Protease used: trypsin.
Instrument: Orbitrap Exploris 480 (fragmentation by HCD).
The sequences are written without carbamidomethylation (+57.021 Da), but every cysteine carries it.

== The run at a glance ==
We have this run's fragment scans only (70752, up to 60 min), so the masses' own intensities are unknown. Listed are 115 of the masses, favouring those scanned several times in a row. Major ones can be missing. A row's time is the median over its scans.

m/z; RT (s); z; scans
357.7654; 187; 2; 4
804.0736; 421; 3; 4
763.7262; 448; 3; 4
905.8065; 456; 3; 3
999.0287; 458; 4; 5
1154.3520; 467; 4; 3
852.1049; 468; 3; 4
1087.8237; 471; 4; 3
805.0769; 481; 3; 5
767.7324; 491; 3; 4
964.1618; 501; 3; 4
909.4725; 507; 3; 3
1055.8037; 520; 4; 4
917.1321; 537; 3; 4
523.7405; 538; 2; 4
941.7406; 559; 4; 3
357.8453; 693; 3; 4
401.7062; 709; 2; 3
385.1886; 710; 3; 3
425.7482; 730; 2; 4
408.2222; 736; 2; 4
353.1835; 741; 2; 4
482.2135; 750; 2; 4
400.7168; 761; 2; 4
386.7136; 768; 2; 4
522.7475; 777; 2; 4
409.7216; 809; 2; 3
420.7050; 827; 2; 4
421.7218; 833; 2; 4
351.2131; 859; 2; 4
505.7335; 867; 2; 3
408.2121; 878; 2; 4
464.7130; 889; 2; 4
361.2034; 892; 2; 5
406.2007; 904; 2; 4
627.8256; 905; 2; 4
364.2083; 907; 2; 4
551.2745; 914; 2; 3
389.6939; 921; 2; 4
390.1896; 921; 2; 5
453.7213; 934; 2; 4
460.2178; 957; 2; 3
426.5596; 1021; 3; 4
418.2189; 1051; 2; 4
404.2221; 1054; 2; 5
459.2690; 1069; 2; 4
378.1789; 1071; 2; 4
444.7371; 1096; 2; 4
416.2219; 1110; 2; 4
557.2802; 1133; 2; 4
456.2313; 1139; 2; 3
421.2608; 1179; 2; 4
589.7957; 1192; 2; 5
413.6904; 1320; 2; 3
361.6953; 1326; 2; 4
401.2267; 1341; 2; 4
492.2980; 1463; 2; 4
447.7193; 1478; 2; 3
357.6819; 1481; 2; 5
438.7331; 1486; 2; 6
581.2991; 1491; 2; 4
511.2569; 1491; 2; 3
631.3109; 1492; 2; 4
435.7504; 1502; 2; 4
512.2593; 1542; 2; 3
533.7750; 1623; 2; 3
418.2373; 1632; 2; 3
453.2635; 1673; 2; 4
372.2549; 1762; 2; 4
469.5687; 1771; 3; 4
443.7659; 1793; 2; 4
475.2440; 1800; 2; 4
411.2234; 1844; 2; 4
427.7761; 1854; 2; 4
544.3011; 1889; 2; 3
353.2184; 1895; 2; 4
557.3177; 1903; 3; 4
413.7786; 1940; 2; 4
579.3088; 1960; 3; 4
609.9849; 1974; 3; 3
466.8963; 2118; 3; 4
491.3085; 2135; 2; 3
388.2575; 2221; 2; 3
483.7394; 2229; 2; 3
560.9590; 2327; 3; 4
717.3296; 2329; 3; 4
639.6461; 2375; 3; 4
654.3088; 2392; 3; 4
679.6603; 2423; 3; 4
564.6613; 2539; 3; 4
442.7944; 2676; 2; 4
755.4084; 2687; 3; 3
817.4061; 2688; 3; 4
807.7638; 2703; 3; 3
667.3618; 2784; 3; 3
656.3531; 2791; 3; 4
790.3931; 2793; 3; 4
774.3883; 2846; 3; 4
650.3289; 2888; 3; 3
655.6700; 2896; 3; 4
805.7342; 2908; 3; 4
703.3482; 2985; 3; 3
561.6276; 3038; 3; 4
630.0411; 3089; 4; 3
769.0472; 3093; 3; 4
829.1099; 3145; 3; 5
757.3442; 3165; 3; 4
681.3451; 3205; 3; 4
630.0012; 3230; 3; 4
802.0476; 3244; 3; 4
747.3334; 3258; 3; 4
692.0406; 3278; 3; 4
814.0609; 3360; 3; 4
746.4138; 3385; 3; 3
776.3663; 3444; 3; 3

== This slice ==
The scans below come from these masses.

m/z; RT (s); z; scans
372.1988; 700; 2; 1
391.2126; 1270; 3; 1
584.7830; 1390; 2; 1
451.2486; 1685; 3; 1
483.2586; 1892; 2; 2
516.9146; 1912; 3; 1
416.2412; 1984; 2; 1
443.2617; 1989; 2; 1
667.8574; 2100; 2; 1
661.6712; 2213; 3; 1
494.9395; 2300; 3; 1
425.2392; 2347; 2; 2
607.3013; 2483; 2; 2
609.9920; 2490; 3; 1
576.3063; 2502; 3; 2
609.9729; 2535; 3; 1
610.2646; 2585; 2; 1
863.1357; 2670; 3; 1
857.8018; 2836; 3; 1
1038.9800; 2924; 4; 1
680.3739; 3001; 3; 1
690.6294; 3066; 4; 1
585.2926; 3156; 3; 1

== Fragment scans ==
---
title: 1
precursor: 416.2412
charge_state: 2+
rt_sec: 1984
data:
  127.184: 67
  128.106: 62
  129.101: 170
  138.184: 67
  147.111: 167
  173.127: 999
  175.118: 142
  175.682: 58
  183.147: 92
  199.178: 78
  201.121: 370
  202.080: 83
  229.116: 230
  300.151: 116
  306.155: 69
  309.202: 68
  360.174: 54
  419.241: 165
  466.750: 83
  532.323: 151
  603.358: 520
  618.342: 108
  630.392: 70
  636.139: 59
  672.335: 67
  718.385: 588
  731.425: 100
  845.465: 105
Assignments: y1 +R 175.118, y2 +M 306.155, y3 +L 419.241, y4 +L 532.323, y5 +A 603.358, y6 +D 718.385, b2 +ID 229.116, b3 +A 300.151, a2 201.121
Best candidate: IDALLMR - 0.50; LDALIMR - 0.50

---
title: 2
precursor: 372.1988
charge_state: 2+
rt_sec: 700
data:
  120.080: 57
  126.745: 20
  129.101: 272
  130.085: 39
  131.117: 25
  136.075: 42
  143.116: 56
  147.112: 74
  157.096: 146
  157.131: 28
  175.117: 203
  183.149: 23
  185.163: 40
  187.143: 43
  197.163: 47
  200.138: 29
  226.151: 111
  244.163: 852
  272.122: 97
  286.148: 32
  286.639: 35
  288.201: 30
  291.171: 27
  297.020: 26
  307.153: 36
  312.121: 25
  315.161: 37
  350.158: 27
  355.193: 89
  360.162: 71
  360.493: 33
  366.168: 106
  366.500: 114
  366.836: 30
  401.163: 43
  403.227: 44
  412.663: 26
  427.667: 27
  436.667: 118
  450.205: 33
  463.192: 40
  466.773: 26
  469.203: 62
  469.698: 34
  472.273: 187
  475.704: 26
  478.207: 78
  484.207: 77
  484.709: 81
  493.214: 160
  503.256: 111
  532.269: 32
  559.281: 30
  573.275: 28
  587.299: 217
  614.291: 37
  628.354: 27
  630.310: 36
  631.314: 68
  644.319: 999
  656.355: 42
Assignments: y1 +K 147.112, y2 +P 244.163, y4 +VE 472.273, y5 +D 587.299, y6 +G 644.319, b2 +VG 157.096, b3 +D 272.122, y1-NH3 130.085, y2-H2O 226.151, y3-H2O 355.193, a2 129.101, internal GDVE 401.163
Best candidate: VGDVEPK - 0.98

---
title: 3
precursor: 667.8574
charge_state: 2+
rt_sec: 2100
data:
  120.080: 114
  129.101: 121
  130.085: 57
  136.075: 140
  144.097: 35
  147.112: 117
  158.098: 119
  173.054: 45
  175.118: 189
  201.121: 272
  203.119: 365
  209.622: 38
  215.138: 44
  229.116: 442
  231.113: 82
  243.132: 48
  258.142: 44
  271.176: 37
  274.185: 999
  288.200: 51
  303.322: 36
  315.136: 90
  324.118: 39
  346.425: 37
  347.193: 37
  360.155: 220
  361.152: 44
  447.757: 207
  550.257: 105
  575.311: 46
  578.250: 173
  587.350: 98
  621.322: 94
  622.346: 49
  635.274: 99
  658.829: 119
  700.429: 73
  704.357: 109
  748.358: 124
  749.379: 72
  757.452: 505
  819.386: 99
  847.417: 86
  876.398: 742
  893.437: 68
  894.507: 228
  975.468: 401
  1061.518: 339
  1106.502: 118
Assignments: y1 +R 175.118, y2 +V 274.185, y5 +VVD 587.350, y6 +L 700.429, y7 +G 757.452, y8 +H 894.507, y8 2+ 447.757, b5 578.250, b6 +G 635.274, b7 +L 748.358, b8 +V 847.417, b10 +VD 1061.518, b3-H2O 324.118, a5 550.257
Best candidate: (pyro)-QTEVHGLVVDVR - 0.99
Likely co-fragmented peptide: DLMVGDEASELR/2 at m/z 667.82, with b2 229.116, y2 288.200, b3 360.155, y5 575.311, y8 876.398, y9 975.468, y10 1106.502

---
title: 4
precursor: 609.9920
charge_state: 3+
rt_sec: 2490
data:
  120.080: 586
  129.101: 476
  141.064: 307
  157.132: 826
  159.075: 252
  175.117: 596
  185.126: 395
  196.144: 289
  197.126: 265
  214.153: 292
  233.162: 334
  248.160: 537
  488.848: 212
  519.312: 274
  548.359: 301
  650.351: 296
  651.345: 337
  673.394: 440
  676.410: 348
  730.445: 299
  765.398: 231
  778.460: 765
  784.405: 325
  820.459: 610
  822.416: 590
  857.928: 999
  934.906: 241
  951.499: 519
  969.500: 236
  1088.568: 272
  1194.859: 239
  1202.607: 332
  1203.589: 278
Assignments: y1 +R 175.117, y5 650.351, y7 +GI 820.459, y8 +M 951.499, y9 +H 1088.568, y10 +N 1202.607, y11 2+ +V 651.345, y13 2+ +DL 765.398, y14 2+ +N 822.416, y15 2+ +A 857.928, b2 +IA 185.126, a2 157.132, Imm-F 120.080
Best candidate: IANDLVNHMGITFVQR - 0.99

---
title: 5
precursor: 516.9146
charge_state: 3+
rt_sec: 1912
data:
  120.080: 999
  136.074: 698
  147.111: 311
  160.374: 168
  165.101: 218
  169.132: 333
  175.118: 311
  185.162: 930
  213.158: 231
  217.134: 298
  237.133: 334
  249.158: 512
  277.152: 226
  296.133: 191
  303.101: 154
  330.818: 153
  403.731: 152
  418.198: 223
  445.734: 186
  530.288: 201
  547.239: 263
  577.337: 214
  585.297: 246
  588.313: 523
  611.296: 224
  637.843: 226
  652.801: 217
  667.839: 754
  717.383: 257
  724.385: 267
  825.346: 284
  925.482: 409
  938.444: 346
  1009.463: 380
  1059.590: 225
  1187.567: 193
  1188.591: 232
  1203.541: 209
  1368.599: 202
Assignments: y1 +R 175.118, y3 +QD 418.198, y4 +E 547.239, y6 +MF 825.346, y7 +L 938.444, y8 +A 1009.463, y10 +GH 1203.541, y11 2+ +T 652.801, b6 611.296, b7 +L 724.385, a2 217.134, internal TGH 296.133, Imm-F 120.080
Best candidate: IMTGHALMFEQDR - 0.99

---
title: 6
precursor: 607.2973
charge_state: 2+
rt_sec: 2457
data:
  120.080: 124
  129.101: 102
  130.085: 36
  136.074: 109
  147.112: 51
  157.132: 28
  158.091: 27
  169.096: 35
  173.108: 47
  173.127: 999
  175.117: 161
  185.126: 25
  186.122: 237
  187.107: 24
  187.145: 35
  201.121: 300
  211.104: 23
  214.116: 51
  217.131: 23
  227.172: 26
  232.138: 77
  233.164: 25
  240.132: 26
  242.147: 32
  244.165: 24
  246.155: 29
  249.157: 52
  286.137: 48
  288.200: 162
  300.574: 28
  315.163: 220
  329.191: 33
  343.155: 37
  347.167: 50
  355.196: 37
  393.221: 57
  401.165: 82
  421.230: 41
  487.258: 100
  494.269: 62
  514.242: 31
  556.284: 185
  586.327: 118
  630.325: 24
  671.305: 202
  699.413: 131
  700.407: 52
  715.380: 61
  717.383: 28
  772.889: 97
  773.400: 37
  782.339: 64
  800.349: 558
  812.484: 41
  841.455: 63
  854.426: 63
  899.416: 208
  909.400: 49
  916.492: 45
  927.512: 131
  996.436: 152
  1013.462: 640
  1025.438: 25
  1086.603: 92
Assignments: y1 +R 175.117, y2 +A 246.155, y3 +F 393.221, y4 +Y 556.284, y5 +D 671.305, y6 +E 800.349, y7 +V 899.416, y8 +N 1013.462, b2 +SI 201.121, b3 +N 315.163, y1-NH3 158.091, y6-H2O 782.339, y8-NH3 996.436, a2 173.127, internal NV-CO 186.122, internal NV 214.116, internal NVE 343.155, Imm-F 120.080, Imm-Y 136.074
Best candidate: SINVEDYFAR - 0.99

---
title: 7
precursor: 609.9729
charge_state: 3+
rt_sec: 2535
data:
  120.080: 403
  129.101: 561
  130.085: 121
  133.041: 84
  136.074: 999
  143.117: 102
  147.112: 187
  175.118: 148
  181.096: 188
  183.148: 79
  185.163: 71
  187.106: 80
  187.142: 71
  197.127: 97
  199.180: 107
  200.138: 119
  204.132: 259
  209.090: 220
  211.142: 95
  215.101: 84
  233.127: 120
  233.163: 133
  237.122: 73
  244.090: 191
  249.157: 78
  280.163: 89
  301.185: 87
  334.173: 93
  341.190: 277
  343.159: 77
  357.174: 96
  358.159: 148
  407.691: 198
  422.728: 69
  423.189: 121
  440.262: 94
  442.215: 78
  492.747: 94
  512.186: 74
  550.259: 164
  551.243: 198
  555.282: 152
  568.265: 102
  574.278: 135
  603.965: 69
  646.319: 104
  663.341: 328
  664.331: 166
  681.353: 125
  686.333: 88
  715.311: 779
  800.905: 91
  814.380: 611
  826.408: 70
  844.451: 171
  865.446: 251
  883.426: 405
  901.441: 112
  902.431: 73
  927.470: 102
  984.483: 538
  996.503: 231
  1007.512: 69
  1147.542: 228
Assignments: y1 +R 175.118, y6 814.380, y6 2+ 407.691, y7 +I 927.470, y8 +G 984.483, y8 2+ 492.747, y9 2+ +D 550.259, b8 901.441, b12 2+ 664.331, b7-H2O 826.408, b8-H2O 883.426, b8-H2O 2+ 442.215, b9-H2O 996.503, precursor-H2O 3+ 603.965, Imm-F 120.080, Imm-Y 136.074
Best candidate: IQFKPDDGISPEYYR - 0.25

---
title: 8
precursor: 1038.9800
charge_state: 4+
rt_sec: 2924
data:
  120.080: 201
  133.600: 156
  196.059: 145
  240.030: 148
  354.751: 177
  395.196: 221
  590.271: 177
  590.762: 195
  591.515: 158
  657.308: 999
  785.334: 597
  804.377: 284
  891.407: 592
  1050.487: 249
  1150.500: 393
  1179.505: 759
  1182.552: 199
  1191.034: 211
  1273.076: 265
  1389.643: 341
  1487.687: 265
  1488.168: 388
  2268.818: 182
Assignments: y5 657.308, y6 +F 804.377, y7 +S 891.407, y9 +CV 1150.500, b7 785.334, b10 +PPA 1050.487, b11 +E 1179.505, b11 2+ 590.271, Imm-F 120.080
Best candidate: ERPGSEEPPAEPVSFYTQPFSHYGQALCVSFPQPCR with an M+1 precursor - 0.30; ERPGSEEPPAEPVSFYTQPFSHYGQ(deam)ALCVSFPQPCR - 0.15; ERPGSEEPPAEPVSFYTQ(deam)PFSHYGQALCVSFPQPCR - 0.10

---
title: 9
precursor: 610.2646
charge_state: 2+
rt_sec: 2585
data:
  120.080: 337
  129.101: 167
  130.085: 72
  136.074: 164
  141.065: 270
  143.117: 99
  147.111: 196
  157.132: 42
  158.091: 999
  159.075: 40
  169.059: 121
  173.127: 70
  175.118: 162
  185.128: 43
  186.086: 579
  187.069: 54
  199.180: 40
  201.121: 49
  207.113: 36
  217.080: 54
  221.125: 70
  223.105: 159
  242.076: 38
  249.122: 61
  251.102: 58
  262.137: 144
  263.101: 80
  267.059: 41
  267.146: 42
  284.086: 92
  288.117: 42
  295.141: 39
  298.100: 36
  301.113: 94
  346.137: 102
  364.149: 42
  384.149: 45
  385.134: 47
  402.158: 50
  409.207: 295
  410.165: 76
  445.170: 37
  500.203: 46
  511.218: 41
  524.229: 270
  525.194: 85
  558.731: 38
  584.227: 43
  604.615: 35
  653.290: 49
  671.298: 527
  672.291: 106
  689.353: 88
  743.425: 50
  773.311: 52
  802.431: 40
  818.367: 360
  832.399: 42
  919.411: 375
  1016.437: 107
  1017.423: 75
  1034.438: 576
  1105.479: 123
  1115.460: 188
Assignments: y1 +K 147.111, y2 +D 262.137, y3 +F 409.207, y4 +D 524.229, y5 +F 671.298, y6 +F 818.367, y7 +T 919.411, y8 +D 1034.438, y9 +A 1105.479, b2 +NA 186.086, b3 +D 301.113, b4 +T 402.158, y1-H2O 129.101, y1-NH3 130.085, y5-H2O 653.290, y8-H2O 1016.437, y8-NH3 1017.423, b2-NH3 169.059, b3-NH3 284.086, b4-H2O 384.149, b4-NH3 385.134, a2 158.091, internal AD-CO 159.075, internal AD 187.069, internal DT 217.080, internal TF-CO 221.125, internal TF 249.122, internal FD 263.101, internal FF-CO 267.146, internal ADT 288.117, internal FF 295.141, internal DTF-H2O 346.137, internal DTF 364.149, internal FFD 410.165, internal DTFF 511.218, internal FDFD 525.194, Imm-F 120.080
Best candidate: NADTFFDFDK - 0.99

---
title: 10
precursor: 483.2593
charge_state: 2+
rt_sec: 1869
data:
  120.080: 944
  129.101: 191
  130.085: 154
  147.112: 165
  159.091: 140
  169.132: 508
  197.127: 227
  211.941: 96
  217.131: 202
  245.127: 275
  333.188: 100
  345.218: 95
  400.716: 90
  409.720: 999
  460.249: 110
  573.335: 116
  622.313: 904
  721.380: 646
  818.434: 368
Assignments: y1 +K 147.112, y2 +W 333.188, y5 +TST 622.313, y6 +V 721.380, y7 +P 818.434, y7 2+ 409.720, b2 +FP 245.127, y1-H2O 129.101, y1-NH3 130.085, y7-H2O 2+ 400.716, a2 217.131, internal PV-CO 169.132, internal PV 197.127, Imm-F 120.080, Imm-W 159.091
Best candidate: FPVTSTWK - 0.99

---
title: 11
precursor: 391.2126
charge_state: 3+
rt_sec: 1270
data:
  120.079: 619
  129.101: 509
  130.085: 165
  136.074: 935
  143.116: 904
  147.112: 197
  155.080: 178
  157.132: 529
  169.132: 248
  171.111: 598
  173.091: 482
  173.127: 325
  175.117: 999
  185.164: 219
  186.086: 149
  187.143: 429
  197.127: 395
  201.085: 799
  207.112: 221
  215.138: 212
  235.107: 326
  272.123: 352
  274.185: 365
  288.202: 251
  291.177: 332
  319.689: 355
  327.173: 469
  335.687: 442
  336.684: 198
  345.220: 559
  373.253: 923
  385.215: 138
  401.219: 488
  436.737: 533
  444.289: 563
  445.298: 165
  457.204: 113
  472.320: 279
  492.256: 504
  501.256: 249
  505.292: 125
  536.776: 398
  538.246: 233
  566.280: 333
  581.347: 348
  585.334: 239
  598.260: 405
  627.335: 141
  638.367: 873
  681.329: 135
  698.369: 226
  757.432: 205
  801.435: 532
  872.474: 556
Assignments: y1 +R 175.117, y2 +L 288.202, y3 +G 345.220, y4 +V 444.289, y5 +H 581.347, y5 2+ 291.177, y6 +G 638.367, y6 2+ 319.689, y7 +Y 801.435, y7 2+ 401.219, y8 +A 872.474, y8 2+ 436.737, y9 2+ +E 501.256, y10 2+ +A 536.776, b2 +VA 171.111, y9-H2O 2+ 492.256, a2 143.116, internal AE-CO 173.091, internal AE 201.085, internal AY-CO 207.112, internal AY 235.107, internal AEA 272.123, Imm-Y 136.074
Best candidate: VAEAYGHVGLR - 0.99

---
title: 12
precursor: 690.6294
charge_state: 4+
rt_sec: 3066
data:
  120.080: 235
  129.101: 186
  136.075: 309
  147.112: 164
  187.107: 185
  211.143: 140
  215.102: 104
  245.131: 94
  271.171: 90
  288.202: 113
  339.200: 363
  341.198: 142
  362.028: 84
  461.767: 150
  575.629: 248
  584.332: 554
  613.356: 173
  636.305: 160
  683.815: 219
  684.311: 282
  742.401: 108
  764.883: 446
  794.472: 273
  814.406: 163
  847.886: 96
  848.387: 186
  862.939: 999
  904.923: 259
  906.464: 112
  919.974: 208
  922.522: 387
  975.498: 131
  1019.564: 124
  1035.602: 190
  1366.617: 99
Assignments: y1 +K 147.112, y9 1019.564, y14 2+ 764.883, y15 2+ +V 814.406, y16 2+ +P 862.939, y16 3+ 575.629, b6 584.332, b7 2+ +P 341.198, b8 +I 794.472, b9 +Q 922.522, b9 2+ 461.767, b10 +I 1035.602, y1-H2O 129.101, internal PI 211.143, internal PIQ 339.200, Imm-F 120.080
Best candidate: LKGDAVPIQIPVGAEDHFEGVVD(me)LVK - 0.20; LKGDAVPIQIPVGAEDHFE(me)GVVDLVK - 0.15

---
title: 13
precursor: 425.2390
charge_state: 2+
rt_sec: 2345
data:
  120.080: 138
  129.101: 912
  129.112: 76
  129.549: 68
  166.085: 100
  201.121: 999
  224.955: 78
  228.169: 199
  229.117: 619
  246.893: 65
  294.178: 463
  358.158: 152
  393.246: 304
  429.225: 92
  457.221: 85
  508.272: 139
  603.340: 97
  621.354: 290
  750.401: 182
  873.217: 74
Assignments: y1 +F 166.085, y2 +K 294.178, y3 +V 393.246, y4 +D 508.272, y5 +L 621.354, y6 +E 750.401, b2 +VE 229.117, b4 +LD 457.221, y5-H2O 603.340, a2 201.121, internal VK 228.169, internal ELD 358.158, Imm-F 120.080
Best candidate: VELDVKF - 0.99

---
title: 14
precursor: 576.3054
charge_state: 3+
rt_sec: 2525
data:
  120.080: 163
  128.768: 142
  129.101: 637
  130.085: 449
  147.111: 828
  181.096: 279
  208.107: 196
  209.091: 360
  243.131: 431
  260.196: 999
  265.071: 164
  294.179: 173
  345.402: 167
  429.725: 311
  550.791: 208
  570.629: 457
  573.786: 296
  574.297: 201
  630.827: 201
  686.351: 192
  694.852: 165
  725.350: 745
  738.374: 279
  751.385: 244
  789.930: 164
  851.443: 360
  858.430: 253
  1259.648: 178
Assignments: y1 +K 147.111, y2 +I 260.196, y7 851.443, y10 2+ +TGH 573.786, y11 +L 1259.648, y12 2+ +E 694.852, y13 2+ +L 751.385, y1-H2O 129.101, y1-NH3 130.085, b2-H2O 208.107, b2-NH3 209.091, b8-H2O 858.430, b8-H2O 2+ 429.725, b10-H2O 2+ 550.791, b13-H2O 2+ 725.350, precursor-NH3 3+ 570.629, internal LE 243.131, Imm-F 120.080
Best candidate: QPLELTGHLESFDIK - 0.99

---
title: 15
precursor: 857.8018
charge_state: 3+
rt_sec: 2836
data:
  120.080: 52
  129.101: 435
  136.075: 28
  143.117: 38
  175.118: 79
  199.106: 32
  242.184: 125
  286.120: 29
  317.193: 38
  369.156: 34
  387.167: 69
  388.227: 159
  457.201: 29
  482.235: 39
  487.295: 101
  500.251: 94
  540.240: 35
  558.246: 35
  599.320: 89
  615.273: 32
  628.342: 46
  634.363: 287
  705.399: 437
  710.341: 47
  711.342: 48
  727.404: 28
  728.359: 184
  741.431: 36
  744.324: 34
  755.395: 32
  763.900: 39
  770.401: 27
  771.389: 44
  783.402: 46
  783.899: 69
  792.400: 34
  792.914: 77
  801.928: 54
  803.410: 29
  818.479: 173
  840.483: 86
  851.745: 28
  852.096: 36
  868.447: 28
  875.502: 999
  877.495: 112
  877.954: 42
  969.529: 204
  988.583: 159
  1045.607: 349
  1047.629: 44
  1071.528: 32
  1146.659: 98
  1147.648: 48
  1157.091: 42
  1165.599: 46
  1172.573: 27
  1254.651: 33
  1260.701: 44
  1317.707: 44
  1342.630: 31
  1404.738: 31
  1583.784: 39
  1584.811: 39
Assignments: y1 +R 175.118, y3 +AA 317.193, y4 +A 388.227, y5 +V 487.295, y6 +F 634.363, y7 +A 705.399, y8 +L 818.479, y9 +G 875.502, y10 +I 988.583, y11 +G 1045.607, y12 +T 1146.659, y13 +N 1260.701, y14 +G 1317.707, y15 +S 1404.738, y17 2+ +PT 801.928, y24 2+ 1165.599, b2 +LK 242.184, b6 628.342, b7 +I 741.431, b8 +V 840.483, b9 +E 969.529, b12 +PTS 1254.651, b15 2+ +GNT 763.900, b16 +G 1583.784, b16 2+ 792.400, y17-H2O 2+ 792.914, y24-NH3 2+ 1157.091, b16-H2O 2+ 783.402, b16-NH3 2+ 783.899, b18-H2O 2+ 868.447, internal PT 199.106, internal PGM 286.120, internal PGMT 387.167, internal PTSGN 457.201, internal PGMTI 500.251, internal PTSGNT 558.246, internal PGMTIV 599.320, Imm-F 120.080
Best candidate: LKPGMTIVEPTSGNTGIGLAFVAAAR - 0.99

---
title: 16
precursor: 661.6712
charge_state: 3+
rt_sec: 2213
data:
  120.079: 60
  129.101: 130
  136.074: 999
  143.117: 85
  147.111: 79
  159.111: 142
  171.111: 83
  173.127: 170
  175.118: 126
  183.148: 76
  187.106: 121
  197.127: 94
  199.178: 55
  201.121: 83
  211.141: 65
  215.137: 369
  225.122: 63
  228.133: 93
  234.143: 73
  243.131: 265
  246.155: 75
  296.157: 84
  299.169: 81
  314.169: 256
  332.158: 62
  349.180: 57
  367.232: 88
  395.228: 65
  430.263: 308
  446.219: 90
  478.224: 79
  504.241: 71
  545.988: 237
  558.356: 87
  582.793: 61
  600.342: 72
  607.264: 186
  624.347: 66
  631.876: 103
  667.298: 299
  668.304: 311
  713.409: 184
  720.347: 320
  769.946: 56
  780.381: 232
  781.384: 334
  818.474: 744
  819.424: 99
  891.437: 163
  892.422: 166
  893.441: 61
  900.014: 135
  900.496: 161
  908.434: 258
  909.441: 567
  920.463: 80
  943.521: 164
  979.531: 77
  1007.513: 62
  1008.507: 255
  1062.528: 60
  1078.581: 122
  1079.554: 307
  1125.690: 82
Assignments: y1 +R 175.118, y3 +SS 349.180, y4 +E 478.224, y5 +E 607.264, y6 +L 720.347, y8 +TV 920.463, y15 2+ 891.437, b2 +TV 201.121, b9 1062.528, y3-NH3 332.158, a2 173.127, Imm-Y 136.074
Best candidate: TVTRPWGTYTVLEESSR with an M+1 precursor - 0.98

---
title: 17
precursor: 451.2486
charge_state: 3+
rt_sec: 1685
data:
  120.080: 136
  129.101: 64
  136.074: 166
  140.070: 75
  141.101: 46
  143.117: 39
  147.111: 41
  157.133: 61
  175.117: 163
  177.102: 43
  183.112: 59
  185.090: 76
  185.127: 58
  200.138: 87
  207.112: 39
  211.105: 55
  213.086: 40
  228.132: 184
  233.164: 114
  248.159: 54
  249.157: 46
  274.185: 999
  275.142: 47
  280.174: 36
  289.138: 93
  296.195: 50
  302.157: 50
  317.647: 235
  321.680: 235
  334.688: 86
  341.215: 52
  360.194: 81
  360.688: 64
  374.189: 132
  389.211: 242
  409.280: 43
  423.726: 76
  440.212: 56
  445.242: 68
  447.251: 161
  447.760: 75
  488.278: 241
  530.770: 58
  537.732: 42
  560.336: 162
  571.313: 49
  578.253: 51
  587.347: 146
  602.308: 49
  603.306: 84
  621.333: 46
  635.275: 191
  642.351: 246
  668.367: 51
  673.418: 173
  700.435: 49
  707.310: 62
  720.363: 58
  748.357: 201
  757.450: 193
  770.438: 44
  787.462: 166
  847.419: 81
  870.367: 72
Against scan 3, the neutral mass is about 17.02 Da heavier. Shared peaks include that scan's y1, y2, y5, y6, y7 and y8 2+.
Assignments: y1 +R 175.117, y2 +V 274.185, y3 +D 389.211, y4 +V 488.278, y5 +V 587.347, y6 +L 700.435, y7 +G 757.450, y8 2+ +H 447.760, b2-NH3 213.086, b4-H2O 440.212, b5-NH3 578.253, b5-H2O 2+ 289.138, b6-NH3 635.275, b6-H2O 2+ 317.647, b7-NH3 748.357, b7-H2O 2+ 374.189, b8-NH3 847.419, b8-H2O 2+ 423.726, b10-H2O 2+ 530.770, precursor-H2O 3+ 445.242
Best candidate: QTEVHGLVVDVR - 0.99

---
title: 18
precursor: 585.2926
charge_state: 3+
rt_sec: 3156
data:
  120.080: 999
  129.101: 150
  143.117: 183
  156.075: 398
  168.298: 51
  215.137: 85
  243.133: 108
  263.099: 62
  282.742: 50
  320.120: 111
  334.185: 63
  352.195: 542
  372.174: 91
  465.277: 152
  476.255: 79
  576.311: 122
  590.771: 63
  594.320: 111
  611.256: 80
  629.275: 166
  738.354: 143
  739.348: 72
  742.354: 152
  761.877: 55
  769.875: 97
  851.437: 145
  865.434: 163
Assignments: y1 +H 156.075, y3 +PV 352.195, y4 +L 465.277, y5 +E 594.320, y8 +DGV 865.434, b5 629.275, b6 +L 742.354, y3-H2O 334.185, y5-H2O 576.311, b5-H2O 611.256, internal EL-CO 215.137, internal EL 243.133, internal FD 263.099, internal FDG 320.120, internal ELE 372.174, Imm-F 120.080
Best candidate: QELEELFDGVELPVH - 0.99

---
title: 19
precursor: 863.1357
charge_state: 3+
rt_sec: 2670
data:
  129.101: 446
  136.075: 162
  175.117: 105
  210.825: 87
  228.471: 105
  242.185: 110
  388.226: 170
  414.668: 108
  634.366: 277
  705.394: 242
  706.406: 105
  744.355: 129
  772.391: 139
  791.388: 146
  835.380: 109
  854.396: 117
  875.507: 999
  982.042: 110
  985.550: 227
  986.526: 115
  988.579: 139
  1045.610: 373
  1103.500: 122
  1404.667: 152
Against scan 15, the neutral mass is about 16.00 Da heavier. Shared peaks include that scan's b2, y1, y4, y6, y7, y9, y10 and y11. Moved by the same mass: that scan's b9 to 985.550.
Assignments: y1 +R 175.117, y4 +AAA 388.226, y6 +FV 634.366, y7 +A 705.394, y9 +GL 875.507, y10 +I 988.579, y11 +G 1045.610, b2 +LK 242.185, b9 985.550, b16-H2O 2+ 791.388
Best candidate: LKPGM(ox)TIVEPTSGNTGIGLAFVAAAR - 0.85

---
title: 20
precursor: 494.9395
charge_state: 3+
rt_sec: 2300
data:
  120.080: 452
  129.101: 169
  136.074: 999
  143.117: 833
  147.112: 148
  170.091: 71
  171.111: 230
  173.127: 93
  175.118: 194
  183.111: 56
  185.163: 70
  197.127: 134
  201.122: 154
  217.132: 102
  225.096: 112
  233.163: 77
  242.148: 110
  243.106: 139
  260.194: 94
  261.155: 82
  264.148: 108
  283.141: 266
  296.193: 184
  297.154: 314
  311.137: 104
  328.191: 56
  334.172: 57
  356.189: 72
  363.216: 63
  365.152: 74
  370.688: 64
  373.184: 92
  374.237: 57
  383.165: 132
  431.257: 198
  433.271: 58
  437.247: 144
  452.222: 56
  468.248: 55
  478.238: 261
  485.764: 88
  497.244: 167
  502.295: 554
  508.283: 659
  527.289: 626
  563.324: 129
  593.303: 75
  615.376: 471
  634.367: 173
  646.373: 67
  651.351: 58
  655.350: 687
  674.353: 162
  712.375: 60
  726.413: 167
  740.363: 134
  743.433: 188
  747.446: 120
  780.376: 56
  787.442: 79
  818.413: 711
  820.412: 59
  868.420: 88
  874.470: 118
Assignments: y1 +K 147.112, y2 +L 260.194, y3 +N 374.237, y4 +G 431.257, y5 +A 502.295, y6 +L 615.376, y7 +Q 743.433, b2 +SH 225.096, b4 +GT 383.165, b6 +LP 593.303, b6 2+ 297.154, b7 +F 740.363, b7 2+ 370.688, b8 +Q 868.420, y1-H2O 129.101, y7-NH3 726.413, y8-NH3 2+ 437.247, y9-NH3 2+ 485.764, b4-H2O 365.152, b5-H2O 478.238, a7 712.375, internal LAG 242.148, internal AGN 243.106, internal LAGN 356.189, internal PFQ 373.184, Imm-F 120.080
Best candidate: SHGTLPFQLAGNLK - 0.99

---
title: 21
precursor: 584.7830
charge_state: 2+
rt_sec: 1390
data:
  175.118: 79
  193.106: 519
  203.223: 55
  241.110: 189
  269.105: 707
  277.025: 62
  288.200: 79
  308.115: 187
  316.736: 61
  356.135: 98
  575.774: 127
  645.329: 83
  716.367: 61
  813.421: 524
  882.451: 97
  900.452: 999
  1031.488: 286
Assignments: y1 +R 175.118, y2 +L 288.200, y5 +PME 645.329, y6 +A 716.367, y7 +P 813.421, y8 +S 900.452, y9 +M 1031.488, b2 +HM 269.105, b3 +S 356.135, y8-H2O 882.451, a2 241.110, precursor-H2O 2+ 575.774
Best candidate: HMSPAPMELR - 0.99

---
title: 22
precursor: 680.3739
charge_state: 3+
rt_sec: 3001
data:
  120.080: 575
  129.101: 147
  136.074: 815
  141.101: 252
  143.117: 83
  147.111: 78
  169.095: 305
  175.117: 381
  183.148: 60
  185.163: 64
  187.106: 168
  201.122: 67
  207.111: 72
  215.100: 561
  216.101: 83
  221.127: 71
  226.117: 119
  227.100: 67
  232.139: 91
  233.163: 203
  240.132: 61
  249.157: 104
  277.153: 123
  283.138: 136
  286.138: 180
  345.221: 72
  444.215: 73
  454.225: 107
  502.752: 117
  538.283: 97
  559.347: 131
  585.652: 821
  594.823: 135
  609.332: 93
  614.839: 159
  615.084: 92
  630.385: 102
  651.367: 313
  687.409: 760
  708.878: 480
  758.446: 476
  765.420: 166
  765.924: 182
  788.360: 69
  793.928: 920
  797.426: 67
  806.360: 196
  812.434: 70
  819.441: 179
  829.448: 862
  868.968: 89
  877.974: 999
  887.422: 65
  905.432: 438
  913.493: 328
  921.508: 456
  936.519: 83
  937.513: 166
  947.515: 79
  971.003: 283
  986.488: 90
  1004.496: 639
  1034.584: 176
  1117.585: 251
Assignments: y1 +R 175.117, y2 +G 232.139, y3 +L 345.221, y5 +TI 559.347, y6 +A 630.385, y7 +G 687.409, y8 +A 758.446, y9 +Y 921.508, y10 +I 1034.584, b7 806.360, b8 +V 905.432, b9 +V 1004.496, b9 2+ 502.752, b10 +I 1117.585, b8-H2O 887.422, b8-H2O 2+ 444.215, b9-H2O 986.488, Imm-Y 136.074
Best candidate: HPIVEDDVVIYAGATILGR with an M+1 precursor - 0.99

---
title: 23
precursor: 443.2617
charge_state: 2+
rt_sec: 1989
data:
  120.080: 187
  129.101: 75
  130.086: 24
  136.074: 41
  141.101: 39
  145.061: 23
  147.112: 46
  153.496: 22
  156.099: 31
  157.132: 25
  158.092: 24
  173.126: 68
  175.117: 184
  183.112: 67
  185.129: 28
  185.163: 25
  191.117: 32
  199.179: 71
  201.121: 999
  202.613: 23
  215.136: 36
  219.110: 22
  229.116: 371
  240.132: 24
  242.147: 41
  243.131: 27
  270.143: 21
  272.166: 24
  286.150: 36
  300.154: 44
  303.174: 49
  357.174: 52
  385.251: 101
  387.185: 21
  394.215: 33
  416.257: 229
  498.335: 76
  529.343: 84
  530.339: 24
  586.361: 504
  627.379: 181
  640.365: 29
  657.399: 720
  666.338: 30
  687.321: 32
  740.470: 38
Assignments: y1 +R 175.117, y2 +Q 303.174, y3 +I 416.257, y4 +I 529.343, y5 +G 586.361, y6 +A 657.399, b2 +DL 229.116, b3 +A 300.154, b4 +G 357.174, y1-NH3 158.092, y2-NH3 286.150, y6-NH3 640.365, a2 201.121, internal LA-CO 157.132, internal LA 185.129, internal IQ 242.147
Best candidate: DLAGIIQR - 0.99

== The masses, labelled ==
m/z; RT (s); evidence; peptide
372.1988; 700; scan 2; VGDVEPK
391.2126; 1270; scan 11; VAEAYGHVGLR
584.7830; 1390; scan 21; HMSPAPMELR
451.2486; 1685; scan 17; QTEVHGLVVDVR
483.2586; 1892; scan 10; FPVTSTWK
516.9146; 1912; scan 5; IMTGHALMFEQDR
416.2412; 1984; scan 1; IDALLMR (I or L uncertain)
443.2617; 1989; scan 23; DLAGIIQR
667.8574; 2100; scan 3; (pyro)-QTEVHGLVVDVR
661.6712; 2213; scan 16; TVTRPWGTYTVLEESSR with an M+1 precursor
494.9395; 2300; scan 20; SHGTLPFQLAGNLK
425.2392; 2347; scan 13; VELDVKF
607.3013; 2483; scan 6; SINVEDYFAR
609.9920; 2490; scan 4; IANDLVNHMGITFVQR
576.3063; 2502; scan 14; QPLELTGHLESFDIK
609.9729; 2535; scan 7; IQFKPDDGISPEYYR (only a guess)
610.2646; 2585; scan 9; NADTFFDFDK
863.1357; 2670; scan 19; LKPGM(ox)TIVEPTSGNTGIGLAFVAAAR
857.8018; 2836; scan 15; LKPGMTIVEPTSGNTGIGLAFVAAAR
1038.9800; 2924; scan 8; ERPGSEEPPAEPVSFYTQPFSHYGQALCVSFPQPCR with an M+1 precursor (only a guess)
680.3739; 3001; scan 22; HPIVEDDVVIYAGATILGR with an M+1 precursor
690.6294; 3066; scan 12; LKGDAVPIQIPVGAEDHFEGVVD(me)LVK (only a guess)
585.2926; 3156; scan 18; QELEELFDGVELPVH